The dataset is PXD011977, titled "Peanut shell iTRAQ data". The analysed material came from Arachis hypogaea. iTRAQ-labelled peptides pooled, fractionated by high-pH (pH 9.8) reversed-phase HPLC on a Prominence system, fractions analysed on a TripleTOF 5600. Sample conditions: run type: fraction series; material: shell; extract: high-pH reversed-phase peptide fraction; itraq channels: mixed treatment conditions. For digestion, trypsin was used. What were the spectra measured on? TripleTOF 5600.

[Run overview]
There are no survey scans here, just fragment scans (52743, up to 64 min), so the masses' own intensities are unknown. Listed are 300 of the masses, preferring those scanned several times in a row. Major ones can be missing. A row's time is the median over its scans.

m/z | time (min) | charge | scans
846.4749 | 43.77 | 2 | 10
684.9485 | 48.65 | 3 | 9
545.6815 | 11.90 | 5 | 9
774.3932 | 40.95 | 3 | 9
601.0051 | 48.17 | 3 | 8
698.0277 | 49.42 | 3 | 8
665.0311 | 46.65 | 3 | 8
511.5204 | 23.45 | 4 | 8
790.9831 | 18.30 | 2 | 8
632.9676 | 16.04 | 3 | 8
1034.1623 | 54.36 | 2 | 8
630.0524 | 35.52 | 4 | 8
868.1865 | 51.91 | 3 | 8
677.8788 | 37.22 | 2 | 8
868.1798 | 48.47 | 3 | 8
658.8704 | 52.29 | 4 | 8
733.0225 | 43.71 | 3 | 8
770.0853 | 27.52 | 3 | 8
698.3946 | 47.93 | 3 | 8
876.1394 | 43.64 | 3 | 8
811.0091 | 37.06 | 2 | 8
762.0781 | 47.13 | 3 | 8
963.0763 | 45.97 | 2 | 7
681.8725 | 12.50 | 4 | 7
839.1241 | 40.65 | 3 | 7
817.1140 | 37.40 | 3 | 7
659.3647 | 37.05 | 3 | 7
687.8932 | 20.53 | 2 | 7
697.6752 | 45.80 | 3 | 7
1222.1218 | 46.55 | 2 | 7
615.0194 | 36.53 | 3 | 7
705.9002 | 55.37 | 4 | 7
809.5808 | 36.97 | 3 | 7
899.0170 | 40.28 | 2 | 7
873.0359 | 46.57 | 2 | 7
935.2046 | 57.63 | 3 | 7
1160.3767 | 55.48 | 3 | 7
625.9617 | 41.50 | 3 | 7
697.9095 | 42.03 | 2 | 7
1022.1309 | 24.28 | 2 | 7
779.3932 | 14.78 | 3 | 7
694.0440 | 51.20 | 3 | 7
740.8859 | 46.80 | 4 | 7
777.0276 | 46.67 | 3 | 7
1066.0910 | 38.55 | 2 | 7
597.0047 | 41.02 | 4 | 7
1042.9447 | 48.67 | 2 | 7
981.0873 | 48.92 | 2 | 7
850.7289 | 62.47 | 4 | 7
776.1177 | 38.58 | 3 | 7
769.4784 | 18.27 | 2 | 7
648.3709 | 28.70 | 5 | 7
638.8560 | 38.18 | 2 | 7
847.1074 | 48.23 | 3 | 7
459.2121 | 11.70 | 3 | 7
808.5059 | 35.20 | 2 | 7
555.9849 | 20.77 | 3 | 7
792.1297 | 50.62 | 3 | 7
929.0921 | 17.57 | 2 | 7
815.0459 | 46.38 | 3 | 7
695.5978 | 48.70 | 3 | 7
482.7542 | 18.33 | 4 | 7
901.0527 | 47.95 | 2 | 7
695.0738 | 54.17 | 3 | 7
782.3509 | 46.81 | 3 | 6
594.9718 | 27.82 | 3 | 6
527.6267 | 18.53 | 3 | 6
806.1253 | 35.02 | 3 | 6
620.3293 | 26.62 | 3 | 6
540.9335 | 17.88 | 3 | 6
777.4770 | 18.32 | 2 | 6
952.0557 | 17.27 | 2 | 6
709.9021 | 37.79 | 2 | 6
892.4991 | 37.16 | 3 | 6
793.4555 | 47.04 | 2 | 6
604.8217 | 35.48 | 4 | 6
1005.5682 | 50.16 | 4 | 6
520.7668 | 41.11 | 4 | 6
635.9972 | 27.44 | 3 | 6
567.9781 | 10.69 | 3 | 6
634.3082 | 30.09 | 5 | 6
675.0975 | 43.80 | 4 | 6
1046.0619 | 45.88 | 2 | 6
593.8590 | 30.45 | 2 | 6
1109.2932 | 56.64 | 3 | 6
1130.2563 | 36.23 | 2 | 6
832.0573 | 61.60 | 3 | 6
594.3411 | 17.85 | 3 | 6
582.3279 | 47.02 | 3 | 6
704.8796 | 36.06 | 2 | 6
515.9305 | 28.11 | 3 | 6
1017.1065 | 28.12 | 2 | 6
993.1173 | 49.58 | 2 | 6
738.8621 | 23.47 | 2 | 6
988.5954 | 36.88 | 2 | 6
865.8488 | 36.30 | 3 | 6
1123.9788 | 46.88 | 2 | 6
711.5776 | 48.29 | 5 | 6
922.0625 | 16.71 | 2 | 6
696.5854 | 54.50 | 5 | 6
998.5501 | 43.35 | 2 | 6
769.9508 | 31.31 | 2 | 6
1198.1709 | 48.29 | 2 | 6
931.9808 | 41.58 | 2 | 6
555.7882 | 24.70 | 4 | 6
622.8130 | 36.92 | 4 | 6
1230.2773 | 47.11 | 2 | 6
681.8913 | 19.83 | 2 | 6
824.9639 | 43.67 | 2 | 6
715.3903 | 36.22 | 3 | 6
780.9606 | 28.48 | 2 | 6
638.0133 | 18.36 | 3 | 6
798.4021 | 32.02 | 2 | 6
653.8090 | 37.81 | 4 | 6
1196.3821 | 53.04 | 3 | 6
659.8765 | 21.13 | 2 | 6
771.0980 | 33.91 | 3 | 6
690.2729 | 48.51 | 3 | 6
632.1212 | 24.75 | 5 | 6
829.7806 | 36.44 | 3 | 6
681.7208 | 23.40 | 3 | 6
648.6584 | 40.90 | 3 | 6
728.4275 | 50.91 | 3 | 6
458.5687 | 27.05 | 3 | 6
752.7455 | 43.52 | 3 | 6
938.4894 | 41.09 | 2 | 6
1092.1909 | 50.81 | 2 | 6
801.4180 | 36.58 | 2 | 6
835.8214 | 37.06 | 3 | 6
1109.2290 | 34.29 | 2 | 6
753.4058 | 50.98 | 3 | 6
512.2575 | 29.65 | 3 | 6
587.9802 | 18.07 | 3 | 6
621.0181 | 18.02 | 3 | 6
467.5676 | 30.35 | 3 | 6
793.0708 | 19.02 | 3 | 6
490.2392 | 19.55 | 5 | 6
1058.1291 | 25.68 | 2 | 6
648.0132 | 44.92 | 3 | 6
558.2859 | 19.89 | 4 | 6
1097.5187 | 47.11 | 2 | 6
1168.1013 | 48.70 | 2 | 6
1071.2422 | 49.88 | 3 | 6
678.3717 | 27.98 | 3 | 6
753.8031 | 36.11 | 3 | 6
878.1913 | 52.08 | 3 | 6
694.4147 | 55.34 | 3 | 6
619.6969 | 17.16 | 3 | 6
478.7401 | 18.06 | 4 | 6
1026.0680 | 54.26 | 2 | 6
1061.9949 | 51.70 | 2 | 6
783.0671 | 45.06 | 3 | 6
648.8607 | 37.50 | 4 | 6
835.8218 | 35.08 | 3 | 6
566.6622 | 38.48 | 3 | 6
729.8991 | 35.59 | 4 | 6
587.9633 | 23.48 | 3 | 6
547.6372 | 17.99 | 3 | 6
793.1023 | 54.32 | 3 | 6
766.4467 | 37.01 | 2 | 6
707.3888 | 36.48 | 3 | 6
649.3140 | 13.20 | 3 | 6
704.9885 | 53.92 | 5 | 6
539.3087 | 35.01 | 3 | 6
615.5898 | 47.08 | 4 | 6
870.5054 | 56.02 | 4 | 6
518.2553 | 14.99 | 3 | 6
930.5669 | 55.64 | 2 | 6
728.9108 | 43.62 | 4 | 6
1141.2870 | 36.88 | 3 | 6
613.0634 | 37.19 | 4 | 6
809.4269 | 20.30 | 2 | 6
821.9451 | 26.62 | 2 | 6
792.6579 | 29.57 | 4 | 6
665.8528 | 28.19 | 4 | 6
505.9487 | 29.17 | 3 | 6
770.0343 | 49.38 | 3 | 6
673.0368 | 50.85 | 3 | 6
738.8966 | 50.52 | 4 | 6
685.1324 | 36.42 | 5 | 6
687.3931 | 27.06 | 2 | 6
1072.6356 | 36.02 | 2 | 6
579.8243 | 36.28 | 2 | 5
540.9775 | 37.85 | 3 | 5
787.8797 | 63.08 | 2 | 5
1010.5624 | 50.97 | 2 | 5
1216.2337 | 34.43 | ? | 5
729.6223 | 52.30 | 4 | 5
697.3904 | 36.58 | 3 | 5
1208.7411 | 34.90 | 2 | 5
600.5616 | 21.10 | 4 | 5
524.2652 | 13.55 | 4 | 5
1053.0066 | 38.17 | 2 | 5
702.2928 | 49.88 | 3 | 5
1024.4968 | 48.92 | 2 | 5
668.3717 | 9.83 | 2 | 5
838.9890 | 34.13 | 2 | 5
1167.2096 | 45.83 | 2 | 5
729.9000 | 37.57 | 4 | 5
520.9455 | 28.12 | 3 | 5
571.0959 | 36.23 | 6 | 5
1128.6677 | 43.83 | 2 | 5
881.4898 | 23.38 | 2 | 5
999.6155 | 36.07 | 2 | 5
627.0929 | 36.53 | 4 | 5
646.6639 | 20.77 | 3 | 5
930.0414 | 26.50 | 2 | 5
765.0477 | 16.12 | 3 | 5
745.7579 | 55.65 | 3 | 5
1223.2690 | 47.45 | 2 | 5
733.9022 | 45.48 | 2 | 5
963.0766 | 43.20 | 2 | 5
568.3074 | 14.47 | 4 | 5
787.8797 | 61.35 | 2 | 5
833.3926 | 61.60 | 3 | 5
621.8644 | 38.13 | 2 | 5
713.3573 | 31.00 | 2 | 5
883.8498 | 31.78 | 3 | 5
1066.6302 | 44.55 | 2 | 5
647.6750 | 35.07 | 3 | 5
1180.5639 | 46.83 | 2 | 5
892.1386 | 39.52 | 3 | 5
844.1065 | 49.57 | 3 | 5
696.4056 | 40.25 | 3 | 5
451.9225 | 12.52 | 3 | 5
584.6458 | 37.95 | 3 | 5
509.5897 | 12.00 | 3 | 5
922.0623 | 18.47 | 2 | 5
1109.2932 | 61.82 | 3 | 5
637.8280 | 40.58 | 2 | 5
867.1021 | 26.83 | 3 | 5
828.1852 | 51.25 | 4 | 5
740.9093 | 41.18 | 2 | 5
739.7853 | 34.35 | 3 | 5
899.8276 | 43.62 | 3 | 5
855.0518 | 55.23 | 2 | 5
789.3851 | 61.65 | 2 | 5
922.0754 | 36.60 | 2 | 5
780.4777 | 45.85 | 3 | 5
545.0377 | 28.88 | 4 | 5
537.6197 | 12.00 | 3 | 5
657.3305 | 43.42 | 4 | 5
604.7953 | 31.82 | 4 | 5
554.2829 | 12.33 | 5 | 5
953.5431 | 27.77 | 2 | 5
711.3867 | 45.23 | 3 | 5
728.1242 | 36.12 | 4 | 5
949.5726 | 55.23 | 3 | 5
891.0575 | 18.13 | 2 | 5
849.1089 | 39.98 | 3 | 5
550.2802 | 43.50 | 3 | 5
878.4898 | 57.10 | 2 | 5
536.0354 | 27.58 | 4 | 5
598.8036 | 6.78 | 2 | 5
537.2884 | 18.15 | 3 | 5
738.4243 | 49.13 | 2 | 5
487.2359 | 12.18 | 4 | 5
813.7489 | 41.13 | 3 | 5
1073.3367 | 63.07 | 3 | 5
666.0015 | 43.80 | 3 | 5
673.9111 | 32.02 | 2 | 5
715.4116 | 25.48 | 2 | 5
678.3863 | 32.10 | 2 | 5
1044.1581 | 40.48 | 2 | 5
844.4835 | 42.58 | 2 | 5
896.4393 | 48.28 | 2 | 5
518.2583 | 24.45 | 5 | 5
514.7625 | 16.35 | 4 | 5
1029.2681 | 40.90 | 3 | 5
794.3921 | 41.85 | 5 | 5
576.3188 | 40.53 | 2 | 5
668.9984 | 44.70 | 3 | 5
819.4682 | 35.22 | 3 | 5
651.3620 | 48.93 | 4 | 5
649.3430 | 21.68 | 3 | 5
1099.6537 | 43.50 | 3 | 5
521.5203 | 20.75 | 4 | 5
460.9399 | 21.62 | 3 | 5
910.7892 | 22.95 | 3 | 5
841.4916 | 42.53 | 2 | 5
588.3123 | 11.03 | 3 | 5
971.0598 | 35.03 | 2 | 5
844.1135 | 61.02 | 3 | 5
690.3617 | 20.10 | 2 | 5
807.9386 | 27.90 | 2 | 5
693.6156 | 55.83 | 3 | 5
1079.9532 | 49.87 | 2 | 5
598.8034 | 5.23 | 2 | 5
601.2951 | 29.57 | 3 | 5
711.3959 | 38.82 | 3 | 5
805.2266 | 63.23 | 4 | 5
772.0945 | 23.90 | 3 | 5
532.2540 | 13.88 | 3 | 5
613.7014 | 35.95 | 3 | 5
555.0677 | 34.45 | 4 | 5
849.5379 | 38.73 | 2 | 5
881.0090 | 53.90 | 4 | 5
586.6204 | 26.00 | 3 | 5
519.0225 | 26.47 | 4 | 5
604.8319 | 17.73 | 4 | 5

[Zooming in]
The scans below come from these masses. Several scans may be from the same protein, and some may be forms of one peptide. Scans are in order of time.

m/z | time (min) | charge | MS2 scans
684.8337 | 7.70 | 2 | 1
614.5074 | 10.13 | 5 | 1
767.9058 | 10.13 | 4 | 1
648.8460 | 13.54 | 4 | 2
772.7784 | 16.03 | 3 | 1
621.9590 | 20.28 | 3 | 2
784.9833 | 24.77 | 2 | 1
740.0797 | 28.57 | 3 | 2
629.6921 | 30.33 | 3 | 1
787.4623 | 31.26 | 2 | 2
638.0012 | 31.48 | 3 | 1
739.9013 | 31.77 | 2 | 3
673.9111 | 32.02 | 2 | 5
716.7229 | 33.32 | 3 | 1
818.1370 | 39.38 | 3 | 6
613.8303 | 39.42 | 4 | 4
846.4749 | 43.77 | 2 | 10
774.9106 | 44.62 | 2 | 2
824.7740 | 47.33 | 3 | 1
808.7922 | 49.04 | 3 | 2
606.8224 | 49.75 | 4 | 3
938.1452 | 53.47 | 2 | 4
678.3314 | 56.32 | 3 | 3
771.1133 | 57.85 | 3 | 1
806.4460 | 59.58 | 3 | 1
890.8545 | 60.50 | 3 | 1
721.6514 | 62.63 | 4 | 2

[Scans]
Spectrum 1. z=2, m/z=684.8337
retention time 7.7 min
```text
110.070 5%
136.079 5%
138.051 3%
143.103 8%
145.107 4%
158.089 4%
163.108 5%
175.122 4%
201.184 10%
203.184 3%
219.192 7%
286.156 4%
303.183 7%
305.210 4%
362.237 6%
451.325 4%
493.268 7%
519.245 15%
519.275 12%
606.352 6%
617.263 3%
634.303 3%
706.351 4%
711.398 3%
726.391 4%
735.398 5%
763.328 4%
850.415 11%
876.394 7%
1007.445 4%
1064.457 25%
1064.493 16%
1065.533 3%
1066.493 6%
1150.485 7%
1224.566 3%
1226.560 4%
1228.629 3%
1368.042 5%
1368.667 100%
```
Annotation:
precursor 1368.667
y5 519.245
b5 850.415
y8 876.394
y3 303.183
b2 493.268
b1 362.237
b3 606.352
b7 1066.493
b4 735.398
intact tag 305.210
y9 1007.445
y3-NH3 286.156
y7 763.328
y1-NH3 158.089
y6-NH3 617.263
Best candidate: (+304.21)-GMIEDSEGAR (prob. 99%)

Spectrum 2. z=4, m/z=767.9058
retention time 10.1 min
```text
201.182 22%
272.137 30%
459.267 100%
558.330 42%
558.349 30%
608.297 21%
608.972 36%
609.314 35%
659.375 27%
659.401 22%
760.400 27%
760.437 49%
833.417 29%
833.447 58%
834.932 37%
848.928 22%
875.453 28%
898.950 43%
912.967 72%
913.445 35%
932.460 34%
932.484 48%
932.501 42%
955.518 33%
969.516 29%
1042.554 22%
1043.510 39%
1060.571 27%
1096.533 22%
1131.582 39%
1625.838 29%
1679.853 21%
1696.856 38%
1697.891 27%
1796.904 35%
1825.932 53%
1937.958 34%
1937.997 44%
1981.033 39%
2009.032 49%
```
Annotation:
y4 459.267
b14++ 912.967
b4 833.447
y7 760.437
b16 2009.032
y9 932.484
b15 1937.997
y5 558.330
y10-NH3 1043.510
y11 1131.582
a16 1981.033
b13 1696.856
b14+++ 608.972
y2-NH3 272.137
b15++ 969.516
b12 1625.838
y8 875.453
y6 659.375
b13++ 848.928
b13-NH3 1679.853
b8-NH3++ 608.297
Best candidate: (+304.21)-RQEDGEGRPPQAAQLAQGDTTVGINR (prob. 90%)

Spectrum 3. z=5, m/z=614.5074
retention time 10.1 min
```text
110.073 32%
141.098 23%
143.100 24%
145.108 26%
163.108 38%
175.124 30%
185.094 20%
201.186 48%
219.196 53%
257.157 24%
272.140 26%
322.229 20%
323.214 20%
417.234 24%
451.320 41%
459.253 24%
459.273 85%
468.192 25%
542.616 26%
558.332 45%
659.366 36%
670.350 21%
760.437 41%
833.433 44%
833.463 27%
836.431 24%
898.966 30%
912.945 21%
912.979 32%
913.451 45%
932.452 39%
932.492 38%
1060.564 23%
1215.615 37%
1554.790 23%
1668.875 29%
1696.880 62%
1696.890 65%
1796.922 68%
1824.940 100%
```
The same neutral mass as scan 2, at another charge and at about the same time. The peaks in common include that scan's b4, b13, b14++, y4, y5, y7 and y9.
Annotation:
b14 1824.940
y4 459.273
b13 1696.880
y5 558.332
b4 833.433
y7 760.437
y9 932.492
b8-NH3 1215.615
b14++ 912.979
y1 175.124
a13 1668.875
y2-NH3 272.140
b12+++ 542.616
b4++ 417.234
b17-NH3++ 1060.564
b11 1554.790
b16+++ 670.350
Best candidate: (+304.21)-RQEDGEGRPPQAAQLAQGDTTVGINR (prob. 90%)

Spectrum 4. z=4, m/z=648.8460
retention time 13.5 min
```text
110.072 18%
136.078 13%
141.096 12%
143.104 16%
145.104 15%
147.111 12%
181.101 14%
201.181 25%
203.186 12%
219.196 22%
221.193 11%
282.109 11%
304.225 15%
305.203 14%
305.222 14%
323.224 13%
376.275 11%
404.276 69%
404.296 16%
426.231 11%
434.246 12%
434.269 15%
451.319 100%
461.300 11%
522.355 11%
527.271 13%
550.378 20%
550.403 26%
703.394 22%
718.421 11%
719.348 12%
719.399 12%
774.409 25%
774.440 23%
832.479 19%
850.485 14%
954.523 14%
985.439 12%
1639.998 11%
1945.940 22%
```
Annotation:
y1 451.319
b1 404.276
b5 774.440
b4 703.394
y2 550.378
y5-H2O 832.479
y5 850.485
b7-H2O 954.523
internal PTVQ 426.231
Best candidate: (+304.21)-VPDSAPTVQTGGVTQDGQVK(+304.21) (prob. 90%)

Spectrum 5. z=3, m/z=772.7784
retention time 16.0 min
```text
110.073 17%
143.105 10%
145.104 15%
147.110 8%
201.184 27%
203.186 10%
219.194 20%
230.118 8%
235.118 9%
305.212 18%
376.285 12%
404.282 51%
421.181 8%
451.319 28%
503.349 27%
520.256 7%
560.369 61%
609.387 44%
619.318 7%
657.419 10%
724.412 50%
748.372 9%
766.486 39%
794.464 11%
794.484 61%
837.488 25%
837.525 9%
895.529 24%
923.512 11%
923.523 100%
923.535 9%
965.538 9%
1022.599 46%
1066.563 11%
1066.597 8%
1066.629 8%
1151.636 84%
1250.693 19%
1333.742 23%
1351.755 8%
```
Annotation:
b6 923.523
b8 1151.636
b3 560.369
b5 794.484
b1 404.282
y4 724.412
b7 1022.599
y3 609.387
a5 766.486
y1 451.319
b2 503.349
y5 837.488
a6 895.529
b10-H2O 1333.742
b9 1250.693
intact tag 305.212
imm. H 110.073
a1 376.285
b4 657.419
y6 965.538
internal PH 235.118
b10 1351.755
y7 1066.597
internal GPHE 421.181
Best candidate: (+304.21)-VVGPHEVEVTQLDGTK(+304.21) (prob. 99%)

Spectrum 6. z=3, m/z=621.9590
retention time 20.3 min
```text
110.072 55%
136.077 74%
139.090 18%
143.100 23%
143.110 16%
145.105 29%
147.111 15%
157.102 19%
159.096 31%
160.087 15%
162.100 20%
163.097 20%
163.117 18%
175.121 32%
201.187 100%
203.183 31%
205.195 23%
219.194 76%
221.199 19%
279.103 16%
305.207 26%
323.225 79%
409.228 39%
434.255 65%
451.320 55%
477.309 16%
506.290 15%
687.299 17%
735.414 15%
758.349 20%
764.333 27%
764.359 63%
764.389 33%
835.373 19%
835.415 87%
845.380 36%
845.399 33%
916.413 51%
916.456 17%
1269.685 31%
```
Annotation:
b5 835.415
imm. Y 136.077
b1 434.255
b4 764.359
y8 916.413
y3 409.228
y7 845.380
y1 175.121
y6 758.349
y5 687.299
Best candidate: (+304.21)-ETNDAIASAYDAYR (prob. 99%)

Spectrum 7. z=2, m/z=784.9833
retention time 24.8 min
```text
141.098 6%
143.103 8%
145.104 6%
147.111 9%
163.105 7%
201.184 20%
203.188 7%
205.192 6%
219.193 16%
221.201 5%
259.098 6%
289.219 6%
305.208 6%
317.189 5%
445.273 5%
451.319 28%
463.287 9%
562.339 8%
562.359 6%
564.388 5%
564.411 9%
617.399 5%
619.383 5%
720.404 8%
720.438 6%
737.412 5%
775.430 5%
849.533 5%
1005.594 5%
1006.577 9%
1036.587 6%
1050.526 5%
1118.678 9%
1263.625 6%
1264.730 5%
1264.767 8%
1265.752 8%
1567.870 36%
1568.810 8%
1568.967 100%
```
Annotation:
y1 451.319
b8 1118.678
y2 564.411
b2 463.287
b3 562.359
b5 720.438
b2-H2O 445.273
b7 1005.594
Best candidate: (+304.21)-SAVSAWVIK(+304.21) (prob. 90%)

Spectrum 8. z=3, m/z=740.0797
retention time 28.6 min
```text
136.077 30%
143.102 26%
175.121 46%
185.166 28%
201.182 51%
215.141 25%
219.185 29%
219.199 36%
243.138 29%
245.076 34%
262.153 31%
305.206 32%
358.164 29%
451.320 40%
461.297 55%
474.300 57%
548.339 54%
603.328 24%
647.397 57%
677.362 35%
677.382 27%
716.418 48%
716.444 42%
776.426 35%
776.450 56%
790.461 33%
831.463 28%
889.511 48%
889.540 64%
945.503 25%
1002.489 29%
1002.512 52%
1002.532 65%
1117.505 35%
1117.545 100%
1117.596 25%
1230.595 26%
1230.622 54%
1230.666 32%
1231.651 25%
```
Annotation:
y10 1117.545
b5 889.540
b3 647.397
y4 474.300
b4 776.450
y11 1230.622
y9 1002.512
y6 716.418
y1 175.121
internal K(+304.21)DEL 790.461
y2 262.153
y7 831.463
y8 945.503
Best candidate: VK(+304.21)DELVLDGNDIELVSR (prob. 99%)

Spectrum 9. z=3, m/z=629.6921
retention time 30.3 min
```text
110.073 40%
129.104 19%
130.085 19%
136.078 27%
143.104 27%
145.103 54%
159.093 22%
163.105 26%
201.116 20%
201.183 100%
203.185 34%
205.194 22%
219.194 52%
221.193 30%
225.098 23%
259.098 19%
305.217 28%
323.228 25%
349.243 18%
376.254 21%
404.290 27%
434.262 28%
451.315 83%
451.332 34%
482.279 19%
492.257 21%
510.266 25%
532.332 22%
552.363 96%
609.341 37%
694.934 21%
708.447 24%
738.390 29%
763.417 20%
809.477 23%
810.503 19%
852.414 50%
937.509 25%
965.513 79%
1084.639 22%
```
Annotation:
y2 552.363
y1 451.315
b9 965.513
b8 852.414
imm. H 110.073
b6 609.341
b7 738.390
a9 937.509
b5 510.266
y4 708.447
b5-H2O 492.257
Best candidate: TALSHVENLITGVTK(+304.21) (prob. 99%)

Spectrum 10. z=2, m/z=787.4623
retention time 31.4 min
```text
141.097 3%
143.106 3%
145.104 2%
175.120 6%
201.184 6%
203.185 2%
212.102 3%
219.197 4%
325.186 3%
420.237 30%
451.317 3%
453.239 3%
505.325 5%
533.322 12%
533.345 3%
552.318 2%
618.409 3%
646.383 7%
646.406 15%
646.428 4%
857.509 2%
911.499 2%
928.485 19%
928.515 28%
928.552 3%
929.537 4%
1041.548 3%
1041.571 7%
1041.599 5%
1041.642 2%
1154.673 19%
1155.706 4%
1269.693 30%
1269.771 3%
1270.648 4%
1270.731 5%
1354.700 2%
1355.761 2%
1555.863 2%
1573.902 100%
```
Annotation:
precursor 1573.902
b1 420.237
y8 928.515
y10 1154.673
b3 646.406
b2 533.322
y1 175.120
a2 505.325
y9 1041.599
internal IPN 325.186
a3 618.409
internal PNIQV 552.318
b5 857.509
Best candidate: (+304.21)-DIIPNIQVMAR (prob. 99%)

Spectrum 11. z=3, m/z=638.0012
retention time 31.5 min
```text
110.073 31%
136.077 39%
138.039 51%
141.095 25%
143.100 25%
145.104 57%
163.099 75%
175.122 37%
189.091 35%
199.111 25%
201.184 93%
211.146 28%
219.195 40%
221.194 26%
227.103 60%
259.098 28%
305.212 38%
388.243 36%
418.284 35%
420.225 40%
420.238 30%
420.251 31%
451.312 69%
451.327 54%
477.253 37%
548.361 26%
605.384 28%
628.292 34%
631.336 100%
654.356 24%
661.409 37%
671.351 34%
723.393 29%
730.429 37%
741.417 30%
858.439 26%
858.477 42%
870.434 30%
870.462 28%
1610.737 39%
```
Annotation:
b4 631.336
b6 858.477
intact tag 305.212
b2 477.253
y1 175.122
y5 671.351
y7 870.434
b1 420.238
Best candidate: (+304.21)-DGPGVQIAAQTFTFR (prob. 99%)

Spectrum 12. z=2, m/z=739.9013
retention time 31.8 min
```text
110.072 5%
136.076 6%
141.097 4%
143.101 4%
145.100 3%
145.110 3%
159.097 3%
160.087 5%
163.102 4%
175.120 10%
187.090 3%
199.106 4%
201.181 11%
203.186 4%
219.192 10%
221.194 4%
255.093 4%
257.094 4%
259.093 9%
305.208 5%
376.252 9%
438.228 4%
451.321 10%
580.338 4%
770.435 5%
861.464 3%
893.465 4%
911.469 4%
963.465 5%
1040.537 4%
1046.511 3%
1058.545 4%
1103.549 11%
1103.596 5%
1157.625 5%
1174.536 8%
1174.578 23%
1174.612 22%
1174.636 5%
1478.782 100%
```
Annotation:
y9 1103.549
y1 175.120
b1 376.252
y6 770.435
b8 1157.625
b3 580.338
b6-H2O 893.465
b7-H2O 1040.537
b6 911.469
b7 1058.545
y8 1046.511
Best candidate: (+304.21)-AGFETTFVFR (prob. 99%)

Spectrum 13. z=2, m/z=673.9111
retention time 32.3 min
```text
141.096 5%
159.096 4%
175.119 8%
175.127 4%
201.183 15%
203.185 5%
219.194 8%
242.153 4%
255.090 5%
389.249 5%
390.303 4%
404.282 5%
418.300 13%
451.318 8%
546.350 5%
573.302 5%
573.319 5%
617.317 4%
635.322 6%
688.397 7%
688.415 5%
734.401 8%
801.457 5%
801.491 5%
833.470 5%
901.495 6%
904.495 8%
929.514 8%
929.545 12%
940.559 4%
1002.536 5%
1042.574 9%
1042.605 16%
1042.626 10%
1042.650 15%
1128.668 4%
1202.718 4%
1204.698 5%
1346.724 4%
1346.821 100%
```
Annotation:
b1 418.300
y8 929.545
y1 175.119
y6 688.397
y3 389.249
y7 801.491
b2 546.350
a1 390.303
b6-H2O 940.559
Best candidate: (+304.21)-LQIGLELTR (prob. 99%)
Probably mixed in: (+304.21)-EGGSVVALTGAVTPPGFR/3 at m/z 673.70, with y5 573.319, b5 734.401, b6 833.470, y9 901.495, y10 1002.536

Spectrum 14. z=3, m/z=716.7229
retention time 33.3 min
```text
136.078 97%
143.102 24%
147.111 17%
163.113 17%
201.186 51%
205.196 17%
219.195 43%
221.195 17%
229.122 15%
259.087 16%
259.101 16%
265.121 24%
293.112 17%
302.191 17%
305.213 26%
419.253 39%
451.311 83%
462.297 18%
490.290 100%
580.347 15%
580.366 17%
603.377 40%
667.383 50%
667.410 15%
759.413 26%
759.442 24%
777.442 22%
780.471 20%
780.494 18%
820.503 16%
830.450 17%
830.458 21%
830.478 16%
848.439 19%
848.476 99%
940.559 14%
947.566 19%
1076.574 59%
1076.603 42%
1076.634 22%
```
Annotation:
b2 490.290
b6 848.476
imm. Y 136.078
y1 451.311
b8 1076.574
y3 667.383
b3 603.377
b1 419.253
intact tag 305.213
b5-H2O 759.442
b5 777.442
b6-H2O 830.458
y4 780.471
a2 462.297
internal EY 293.112
y2 580.366
Best candidate: (+304.21)-NAISSAVEYELSEK(+304.21) (prob. 99%)

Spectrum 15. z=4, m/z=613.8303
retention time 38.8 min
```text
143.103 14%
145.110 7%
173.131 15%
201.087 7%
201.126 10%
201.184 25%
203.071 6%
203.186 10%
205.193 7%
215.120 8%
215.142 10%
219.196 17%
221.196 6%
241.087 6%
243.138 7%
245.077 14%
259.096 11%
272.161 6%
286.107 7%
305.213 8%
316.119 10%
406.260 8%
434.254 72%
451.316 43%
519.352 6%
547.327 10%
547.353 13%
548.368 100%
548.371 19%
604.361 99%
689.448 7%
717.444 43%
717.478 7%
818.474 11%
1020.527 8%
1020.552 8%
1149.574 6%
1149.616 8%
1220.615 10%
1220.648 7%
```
Annotation:
b3 604.361
b1 434.254
y1 451.316
b4 717.444
y2 548.371
internal DE 245.077
b9 1220.615
intact tag 305.213
a1 406.260
b7 1020.552
a4 689.448
internal EA 201.087
internal GIT 272.161
Best candidate: (+304.21)-ELGITSDEALSLEELPK(+304.21) (prob. 95%)

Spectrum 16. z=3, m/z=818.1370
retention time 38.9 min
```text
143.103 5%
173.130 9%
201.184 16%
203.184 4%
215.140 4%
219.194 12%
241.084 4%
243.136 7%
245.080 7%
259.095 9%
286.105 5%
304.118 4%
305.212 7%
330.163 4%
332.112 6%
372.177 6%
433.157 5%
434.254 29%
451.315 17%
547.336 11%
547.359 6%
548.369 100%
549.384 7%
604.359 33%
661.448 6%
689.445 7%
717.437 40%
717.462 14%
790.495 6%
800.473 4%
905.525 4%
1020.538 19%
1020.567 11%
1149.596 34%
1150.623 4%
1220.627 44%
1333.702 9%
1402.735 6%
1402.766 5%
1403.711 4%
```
The same neutral mass as scan 15, in a different charge state and at about the same time. Shared peaks include scan 15's b1, b3, b4, b7, b9, y1 and y2.
Annotation:
y2 548.369
b9 1220.627
b4 717.437
b8 1149.596
b3 604.359
b1 434.254
b7 1020.538
y1 451.315
b2 547.336
b10 1333.702
a4 689.445
intact tag 305.212
y3 661.448
b11-H2O 1402.735
y4 790.495
internal LEE 372.177
internal TSDE 433.157
internal IT 215.140
internal SLE 330.163
b5-H2O 800.473
b6 905.525
Best candidate: (+304.21)-ELGITSDEALSLEELPK(+304.21) (prob. 95%)

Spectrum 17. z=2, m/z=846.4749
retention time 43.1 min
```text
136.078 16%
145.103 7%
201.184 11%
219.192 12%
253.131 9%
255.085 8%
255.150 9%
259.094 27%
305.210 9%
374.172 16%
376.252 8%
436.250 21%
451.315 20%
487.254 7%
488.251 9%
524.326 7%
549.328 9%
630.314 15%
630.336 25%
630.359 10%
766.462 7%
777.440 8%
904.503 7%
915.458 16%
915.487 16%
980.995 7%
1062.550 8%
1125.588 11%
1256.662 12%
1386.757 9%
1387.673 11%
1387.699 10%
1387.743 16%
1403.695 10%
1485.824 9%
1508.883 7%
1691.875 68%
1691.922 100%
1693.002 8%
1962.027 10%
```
Annotation:
y5 630.336
b1 436.250
y8 915.458
y11 1256.662
y10-H2O 1125.588
b2 549.328
intact tag 305.210
y2-NH3 255.150
b4 777.440
Best candidate: (+304.21)-MLIDGIDTWAPR (prob. 90%)

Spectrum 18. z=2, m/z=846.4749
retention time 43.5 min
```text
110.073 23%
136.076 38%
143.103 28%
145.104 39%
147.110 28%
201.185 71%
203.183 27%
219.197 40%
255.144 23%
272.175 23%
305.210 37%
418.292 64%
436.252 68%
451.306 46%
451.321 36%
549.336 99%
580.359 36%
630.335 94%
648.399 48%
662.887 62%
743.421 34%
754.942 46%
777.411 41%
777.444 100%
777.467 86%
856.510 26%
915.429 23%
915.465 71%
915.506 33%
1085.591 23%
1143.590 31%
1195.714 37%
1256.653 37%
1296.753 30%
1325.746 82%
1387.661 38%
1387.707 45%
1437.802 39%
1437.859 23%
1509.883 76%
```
The same precursor as scan 17 and at about the same time. Shared peaks include scan 17's b1, b2, b4, y5, y8 and y11.
Annotation:
b4 777.444
b2 549.336
y5 630.335
y8 915.465
b1 436.252
intact tag 305.210
y11 1256.653
y10 1143.590
y2-NH3 255.144
y2 272.175
Best candidate: (+304.21)-MLIDGIDTWAPR (prob. 90%)

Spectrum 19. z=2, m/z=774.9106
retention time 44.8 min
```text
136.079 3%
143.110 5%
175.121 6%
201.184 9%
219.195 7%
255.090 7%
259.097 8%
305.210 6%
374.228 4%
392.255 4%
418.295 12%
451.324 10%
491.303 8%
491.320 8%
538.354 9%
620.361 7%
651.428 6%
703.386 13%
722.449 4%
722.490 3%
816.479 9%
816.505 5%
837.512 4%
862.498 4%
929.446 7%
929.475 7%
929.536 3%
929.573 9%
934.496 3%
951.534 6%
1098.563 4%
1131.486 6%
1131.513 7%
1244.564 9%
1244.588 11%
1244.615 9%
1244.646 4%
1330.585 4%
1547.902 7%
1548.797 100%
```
Annotation:
b1 418.295
y7 929.446
b3 620.361
y9 1131.513
y1 175.121
b7 1098.563
imm. Y 136.079
Best candidate: (+304.21)-LSDAFMELYR (prob. 90%)

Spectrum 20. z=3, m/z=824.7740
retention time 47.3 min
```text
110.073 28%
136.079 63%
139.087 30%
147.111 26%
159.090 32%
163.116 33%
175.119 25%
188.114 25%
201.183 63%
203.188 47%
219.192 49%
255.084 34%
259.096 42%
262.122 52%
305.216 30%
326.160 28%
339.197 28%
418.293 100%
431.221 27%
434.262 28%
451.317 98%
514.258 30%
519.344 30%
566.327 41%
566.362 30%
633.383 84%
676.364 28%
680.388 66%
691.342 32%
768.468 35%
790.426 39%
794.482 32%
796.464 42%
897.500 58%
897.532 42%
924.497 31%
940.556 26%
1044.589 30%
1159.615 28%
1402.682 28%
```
Annotation:
b1 418.293
y1 451.317
b3 633.383
y3 680.388
b5 897.500
b4 796.464
y5 924.497
b2 519.344
b9-H2O 1402.682
Best candidate: (+304.21)-LTNYTFNFDQMLNDK(+304.21) (prob. 99%)

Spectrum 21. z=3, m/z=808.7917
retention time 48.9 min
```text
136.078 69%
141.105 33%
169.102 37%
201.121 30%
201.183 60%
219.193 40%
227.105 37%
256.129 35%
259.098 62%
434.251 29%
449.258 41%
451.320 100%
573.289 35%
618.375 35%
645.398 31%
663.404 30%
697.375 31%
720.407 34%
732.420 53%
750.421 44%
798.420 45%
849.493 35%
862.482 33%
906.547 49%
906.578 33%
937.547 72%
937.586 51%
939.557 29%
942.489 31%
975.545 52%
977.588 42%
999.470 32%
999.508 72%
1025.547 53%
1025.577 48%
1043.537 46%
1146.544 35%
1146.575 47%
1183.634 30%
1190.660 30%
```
Annotation:
y1 451.320
b8 999.508
y5 937.547
b9 1146.575
b5 798.420
b4 697.375
b7 942.489
Best candidate: (+304.21)-SASFTSGGFVEIPEFLK(+304.21) (prob. 90%)

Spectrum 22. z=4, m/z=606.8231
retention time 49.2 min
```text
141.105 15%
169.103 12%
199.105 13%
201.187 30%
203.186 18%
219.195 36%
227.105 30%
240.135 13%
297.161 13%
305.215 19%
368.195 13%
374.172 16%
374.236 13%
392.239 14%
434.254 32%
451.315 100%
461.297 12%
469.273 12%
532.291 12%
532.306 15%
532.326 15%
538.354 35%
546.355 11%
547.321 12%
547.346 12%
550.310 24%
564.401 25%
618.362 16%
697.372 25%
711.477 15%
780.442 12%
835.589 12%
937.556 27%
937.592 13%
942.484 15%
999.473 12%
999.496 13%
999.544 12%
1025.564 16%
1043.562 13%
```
Same neutral mass as scan 21, at another charge and at about the same time. Recurring here: scan 21's b4, b7, b8, y1 and y5.
Annotation:
y1 451.315
y5 937.556
b4 697.372
y2 564.401
b3 550.310
b7 942.484
y3 711.477
b3-H2O 532.306
b1 392.239
b8 999.496
Best candidate: (+304.21)-SASFTSGGFVEIPEFLK(+304.21) (prob. 99%)

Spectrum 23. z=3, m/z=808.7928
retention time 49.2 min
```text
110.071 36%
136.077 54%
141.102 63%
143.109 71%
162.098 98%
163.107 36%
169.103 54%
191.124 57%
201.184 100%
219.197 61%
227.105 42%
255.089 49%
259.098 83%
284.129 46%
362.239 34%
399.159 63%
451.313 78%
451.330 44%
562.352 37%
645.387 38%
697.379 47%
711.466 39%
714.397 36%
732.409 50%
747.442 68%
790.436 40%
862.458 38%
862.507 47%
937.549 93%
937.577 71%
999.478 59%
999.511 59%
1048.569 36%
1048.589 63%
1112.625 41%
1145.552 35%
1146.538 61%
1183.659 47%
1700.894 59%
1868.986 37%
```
Same precursor as scan 21 and at about the same time. Recurring here: that scan's b4, b8 and y1.
Annotation:
y1 451.313
y5 937.577
b8 999.511
b4 697.379
y3 711.466
Best candidate: (+304.21)-SASFTSGGFVEIPEFLK(+304.21) (prob. 90%)

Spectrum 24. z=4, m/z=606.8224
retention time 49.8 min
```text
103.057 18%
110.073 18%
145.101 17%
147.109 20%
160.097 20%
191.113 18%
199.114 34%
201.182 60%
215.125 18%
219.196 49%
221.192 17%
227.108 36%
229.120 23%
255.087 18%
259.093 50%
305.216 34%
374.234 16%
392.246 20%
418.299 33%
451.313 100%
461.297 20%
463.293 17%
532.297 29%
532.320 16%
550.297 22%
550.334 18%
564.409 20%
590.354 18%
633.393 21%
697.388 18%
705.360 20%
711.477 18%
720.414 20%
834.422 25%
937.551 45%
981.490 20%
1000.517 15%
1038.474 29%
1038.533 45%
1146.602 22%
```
Same precursor as scan 22. Recurring here: that scan's b1, b4, y1, y2, y3 and y5.
Annotation:
y1 451.313
y5 937.551
intact tag 305.216
b3-H2O 532.297
b9 1146.602
y2 564.409
b8-H2O 981.490
b1 392.246
y3 711.477
b4 697.388
y7++ 590.354
b2 463.293
Best candidate: (+304.21)-SASFTSGGFVEIPEFLK(+304.21) (prob. 90%)

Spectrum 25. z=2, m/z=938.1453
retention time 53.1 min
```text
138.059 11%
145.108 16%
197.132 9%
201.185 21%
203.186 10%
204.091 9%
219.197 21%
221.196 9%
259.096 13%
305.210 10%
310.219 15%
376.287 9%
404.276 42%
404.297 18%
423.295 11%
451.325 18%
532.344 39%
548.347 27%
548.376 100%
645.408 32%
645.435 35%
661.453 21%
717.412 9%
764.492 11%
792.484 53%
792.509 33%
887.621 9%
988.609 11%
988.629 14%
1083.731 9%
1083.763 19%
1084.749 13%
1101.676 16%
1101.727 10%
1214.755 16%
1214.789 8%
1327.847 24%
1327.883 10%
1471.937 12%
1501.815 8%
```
Annotation:
y2 548.376
b2 532.344
y3 661.453
y1 451.325
b6 1327.883
b4 1101.727
b5 1214.789
Best candidate: (+304.21)-ARHK(+304.21)LLPK(+304.21) (prob. 75%)

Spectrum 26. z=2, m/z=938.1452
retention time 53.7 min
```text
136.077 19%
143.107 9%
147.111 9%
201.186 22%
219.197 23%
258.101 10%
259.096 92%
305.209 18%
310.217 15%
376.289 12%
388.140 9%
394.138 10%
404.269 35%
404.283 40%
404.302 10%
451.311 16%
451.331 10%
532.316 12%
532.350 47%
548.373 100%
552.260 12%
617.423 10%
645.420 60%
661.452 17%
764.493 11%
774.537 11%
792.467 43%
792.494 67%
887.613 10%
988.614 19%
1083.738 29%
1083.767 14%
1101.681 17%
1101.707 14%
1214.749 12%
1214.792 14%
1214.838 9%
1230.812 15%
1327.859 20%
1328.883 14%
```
Annotation:
y2 548.373
b2 532.350
intact tag 305.209
y3 661.452
b5 1214.792
b4 1101.707
y4 774.537
Best candidate: (+304.21)-ARHK(+304.21)LLPK(+304.21) (prob. 90%)

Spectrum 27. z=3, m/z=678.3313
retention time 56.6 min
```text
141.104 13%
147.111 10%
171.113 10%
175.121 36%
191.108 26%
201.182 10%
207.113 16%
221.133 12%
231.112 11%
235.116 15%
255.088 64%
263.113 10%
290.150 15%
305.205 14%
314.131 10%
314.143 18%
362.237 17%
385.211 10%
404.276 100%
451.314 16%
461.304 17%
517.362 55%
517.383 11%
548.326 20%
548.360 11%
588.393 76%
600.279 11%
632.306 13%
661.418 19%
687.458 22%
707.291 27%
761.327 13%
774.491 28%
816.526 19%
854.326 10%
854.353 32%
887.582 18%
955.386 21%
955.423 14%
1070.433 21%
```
Annotation:
b3 588.393
b2 517.362
y8 854.353
y7 707.291
b4 687.458
y9 955.386
y10 1070.433
b5 816.526
Best candidate: (+304.21)-IVAVEFDTFSNSDIGD (prob. 98%)

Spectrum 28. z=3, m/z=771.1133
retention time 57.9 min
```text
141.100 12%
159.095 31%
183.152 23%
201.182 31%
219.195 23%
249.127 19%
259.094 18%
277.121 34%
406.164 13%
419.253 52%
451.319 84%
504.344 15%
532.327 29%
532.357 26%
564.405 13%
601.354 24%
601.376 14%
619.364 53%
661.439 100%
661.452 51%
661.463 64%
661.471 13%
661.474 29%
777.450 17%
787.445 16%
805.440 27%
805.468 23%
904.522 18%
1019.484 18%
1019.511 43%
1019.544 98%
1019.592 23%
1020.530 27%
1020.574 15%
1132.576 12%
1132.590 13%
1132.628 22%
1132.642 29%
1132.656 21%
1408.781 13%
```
Annotation:
b6 1019.544
y1 451.319
b3 619.364
b1 419.253
y3 661.452
b4 805.440
b3-H2O 601.354
b7 1132.628
b5 904.522
a4 777.450
b4-H2O 787.445
a2 504.344
y2 564.405
Best candidate: (+304.21)-NLSWVDIFEEIPIK(+304.21) (prob. 99%)

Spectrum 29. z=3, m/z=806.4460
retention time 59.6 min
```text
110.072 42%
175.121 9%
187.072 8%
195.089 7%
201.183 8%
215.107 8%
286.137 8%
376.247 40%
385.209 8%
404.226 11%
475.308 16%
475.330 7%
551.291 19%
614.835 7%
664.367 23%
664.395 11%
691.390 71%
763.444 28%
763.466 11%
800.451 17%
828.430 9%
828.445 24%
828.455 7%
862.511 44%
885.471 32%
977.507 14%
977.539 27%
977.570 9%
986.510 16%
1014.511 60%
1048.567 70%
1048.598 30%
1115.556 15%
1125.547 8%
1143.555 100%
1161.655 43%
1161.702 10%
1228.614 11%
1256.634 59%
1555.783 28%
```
Annotation:
b8 1143.555
b4 691.390
y10 1048.567
b7 1014.511
b9 1256.634
y8 862.511
y11 1161.655
imm. H 110.072
b1 376.247
b6 885.471
y7 763.444
b12 1555.783
y9 977.539
y5 551.291
a5 800.451
a8 1115.556
y4 404.226
y1 175.121
internal GE 187.072
internal ADVV 385.209
b8-H2O 1125.547
internal ADV 286.137
b5 828.455
internal HG 195.089
Best candidate: (+304.21)-AVTDHGEELIADVVLFATGR (prob. 99%)

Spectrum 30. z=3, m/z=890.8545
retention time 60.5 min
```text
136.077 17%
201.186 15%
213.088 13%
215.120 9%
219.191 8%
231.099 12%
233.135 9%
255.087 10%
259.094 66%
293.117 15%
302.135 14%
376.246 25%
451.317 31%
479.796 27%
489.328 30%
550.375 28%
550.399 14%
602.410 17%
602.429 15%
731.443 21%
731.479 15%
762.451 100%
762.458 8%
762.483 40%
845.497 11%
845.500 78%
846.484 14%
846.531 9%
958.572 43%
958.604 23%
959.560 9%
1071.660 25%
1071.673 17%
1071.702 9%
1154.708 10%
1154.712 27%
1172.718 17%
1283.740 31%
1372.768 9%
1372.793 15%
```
Annotation:
b5 845.500
b6 958.572
b9-H2O 1283.740
y1 451.317
b2 489.328
y2 550.375
b1 376.246
b4 731.443
imm. Y 136.077
b7 1071.673
b3 602.410
b8 1172.718
b10 1372.793
b8-H2O 1154.708
y4 762.458
Best candidate: (+304.21)-ALLENILTEAMYEIPDVK(+304.21) (prob. 99%)

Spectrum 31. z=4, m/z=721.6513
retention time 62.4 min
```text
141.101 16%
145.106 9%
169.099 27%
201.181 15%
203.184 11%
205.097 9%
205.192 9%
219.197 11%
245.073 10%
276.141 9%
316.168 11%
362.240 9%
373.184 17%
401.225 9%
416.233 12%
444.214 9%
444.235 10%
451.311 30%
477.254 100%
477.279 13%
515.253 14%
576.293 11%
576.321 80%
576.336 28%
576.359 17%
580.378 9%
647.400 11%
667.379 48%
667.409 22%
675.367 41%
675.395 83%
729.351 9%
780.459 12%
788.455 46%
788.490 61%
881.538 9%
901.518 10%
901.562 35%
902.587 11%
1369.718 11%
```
Annotation:
b2 477.254
b4 675.395
b5 788.490
b6 901.562
y1 451.311
b3 576.336
internal PAFG 373.184
a4 647.400
y9 1369.718
internal PAF 316.168
b1 362.240
y5 881.538
Best candidate: (+304.21)-GDVVILPAFGAAVDEMLTLSEK(+304.21) (prob. 90%)

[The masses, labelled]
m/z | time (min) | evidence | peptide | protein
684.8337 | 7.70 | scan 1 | (+304.21)-GMIEDSEGAR | arginine--tRNA ligase (A0A444YC37)
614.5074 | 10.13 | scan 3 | (+304.21)-RQEDGEGRPPQAAQLAQGDTTVGINR | Uncharacterized protein (A0A445E7R6)
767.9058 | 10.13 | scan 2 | (+304.21)-RQEDGEGRPPQAAQLAQGDTTVGINR | Uncharacterized protein (A0A445E7R6)
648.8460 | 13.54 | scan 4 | (+304.21)-VPDSAPTVQTGGVTQDGQVK(+304.21) | Peroxisomal membrane protein PEX14 (A0A445EPS2)
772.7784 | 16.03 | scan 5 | (+304.21)-VVGPHEVEVTQLDGTK(+304.21) | Glutathione reductase (A0A444XBH6)
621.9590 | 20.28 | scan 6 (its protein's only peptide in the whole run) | (+304.21)-ETNDAIASAYDAYR | Succinate-semialdehyde dehydrogenase (A0A445CEU3) (rests on one peptide)
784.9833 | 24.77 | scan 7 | (+304.21)-SAVSAWVIK(+304.21) | Calcium-transporting ATPase (A0A445E0J4)
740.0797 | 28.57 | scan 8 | VK(+304.21)DELVLDGNDIELVSR | Large ribosomal subunit protein uL6 alpha-beta domain-containing protein (A0A445DIT9)
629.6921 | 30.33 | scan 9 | TALSHVENLITGVTK(+304.21) | Large ribosomal subunit protein uL6 alpha-beta domain-containing protein (A0A445DIT9)
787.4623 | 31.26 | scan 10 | (+304.21)-DIIPNIQVMAR | Calcium-transporting ATPase (A0A445E0J4)
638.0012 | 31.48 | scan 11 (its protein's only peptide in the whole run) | (+304.21)-DGPGVQIAAQTFTFR | non-specific serine/threonine protein kinase (A0A290FZZ9) (rests on one peptide)
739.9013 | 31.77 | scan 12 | (+304.21)-AGFETTFVFR | Legume lectin domain-containing protein (A0A444XSR3)
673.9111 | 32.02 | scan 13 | (+304.21)-LQIGLELTR | Uncharacterized protein (A0A445E7R6)
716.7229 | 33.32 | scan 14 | (+304.21)-NAISSAVEYELSEK(+304.21) | Calcium-transporting ATPase (A0A445E0J4)
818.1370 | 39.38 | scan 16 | (+304.21)-ELGITSDEALSLEELPK(+304.21) | Glutathione reductase (A0A444XBH6)
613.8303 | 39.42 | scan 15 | (+304.21)-ELGITSDEALSLEELPK(+304.21) | Glutathione reductase (A0A444XBH6)
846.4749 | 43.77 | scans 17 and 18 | (+304.21)-MLIDGIDTWAPR | arginine--tRNA ligase (A0A444YC37)
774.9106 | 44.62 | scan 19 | (+304.21)-LSDAFMELYR | Eukaryotic translation initiation factor 3 subunit H (A0A444WNH7)
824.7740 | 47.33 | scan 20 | (+304.21)-LTNYTFNFDQMLNDK(+304.21) | arginine--tRNA ligase (A0A444YC37)
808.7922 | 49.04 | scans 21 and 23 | (+304.21)-SASFTSGGFVEIPEFLK(+304.21) | Uncharacterized protein (A0A445E7R6)
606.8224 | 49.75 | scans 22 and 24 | (+304.21)-SASFTSGGFVEIPEFLK(+304.21) | Uncharacterized protein (A0A445E7R6)
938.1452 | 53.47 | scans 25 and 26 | (+304.21)-ARHK(+304.21)LLPK(+304.21) | Peroxisomal membrane protein PEX14 (A0A445EPS2)
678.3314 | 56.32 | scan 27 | (+304.21)-IVAVEFDTFSNSDIGD | Legume lectin domain-containing protein (A0A444XSR3)
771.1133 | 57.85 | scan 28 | (+304.21)-NLSWVDIFEEIPIK(+304.21) | Eukaryotic translation initiation factor 3 subunit H (A0A444WNH7)
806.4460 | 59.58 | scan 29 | (+304.21)-AVTDHGEELIADVVLFATGR | Glutathione reductase (A0A444XBH6)
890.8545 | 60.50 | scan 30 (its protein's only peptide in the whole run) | (+304.21)-ALLENILTEAMYEIPDVK(+304.21) | CLP protease regulatory subunit CLPX3 (A0A6B9V9H3) (rests on one peptide)
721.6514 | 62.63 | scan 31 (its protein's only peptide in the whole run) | (+304.21)-GDVVILPAFGAAVDEMLTLSEK(+304.21) | 4-hydroxy-3-methylbut-2-enyl diphosphate reductase (A0A445A8U5) (rests on one peptide)

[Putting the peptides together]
- Scans 1, 17, 18 and 20: 3 peptides of arginine--tRNA ligase (Ahy_B07g087421, A0A444YC37). These scans cover residues 171-182, 348-357 and 511-525 of its 648 residues.
- Scans 2, 3, 13, 21, 22, 23 and 24: 3 peptides of Uncharacterized protein (Ahy_A02g005616, A0A445E7R6). These scans cover residues 176-184, 434-459 and 461-477 of its 487 residues.
- Scans 4 and 26: 2 peptides of Peroxisomal membrane protein PEX14 (Ahy_A01g001958, A0A445EPS2). These scans cover residues 47-54 and 224-243 of its 673 residues. Scan 25 may belong here too.
- Scans 5, 15, 16 and 29: 3 peptides of Glutathione reductase (Ahy_B09g094549, A0A444XBH6). These scans cover residues 146-161, 186-202 and 277-296 of its 496 residues.
- Scans 7, 10 and 14: 3 peptides of Calcium-transporting ATPase (Ahy_A03g015502, A0A445E0J4). These scans cover residues 25-33, 80-93 and 722-732 of its 1039 residues.
- Scans 8 and 9: 2 peptides of Large ribosomal subunit protein uL6 alpha-beta domain-containing protein (Ahy_A04g020925, A0A445DIT9). These scans cover residues 74-88 and 142-158 of its 192 residues.
- Scans 12 and 27: 2 peptides of Legume lectin domain-containing protein (Ahy_B09g099011, A0A444XSR3). These scans cover residues 67-76 and 123-138 of its 541 residues.
- Scans 19 and 28: 2 peptides of Eukaryotic translation initiation factor 3 subunit H (Ahy_Scaffold8g108563, A0A444WNH7). These scans cover residues 154-163 and 176-189 of its 337 residues.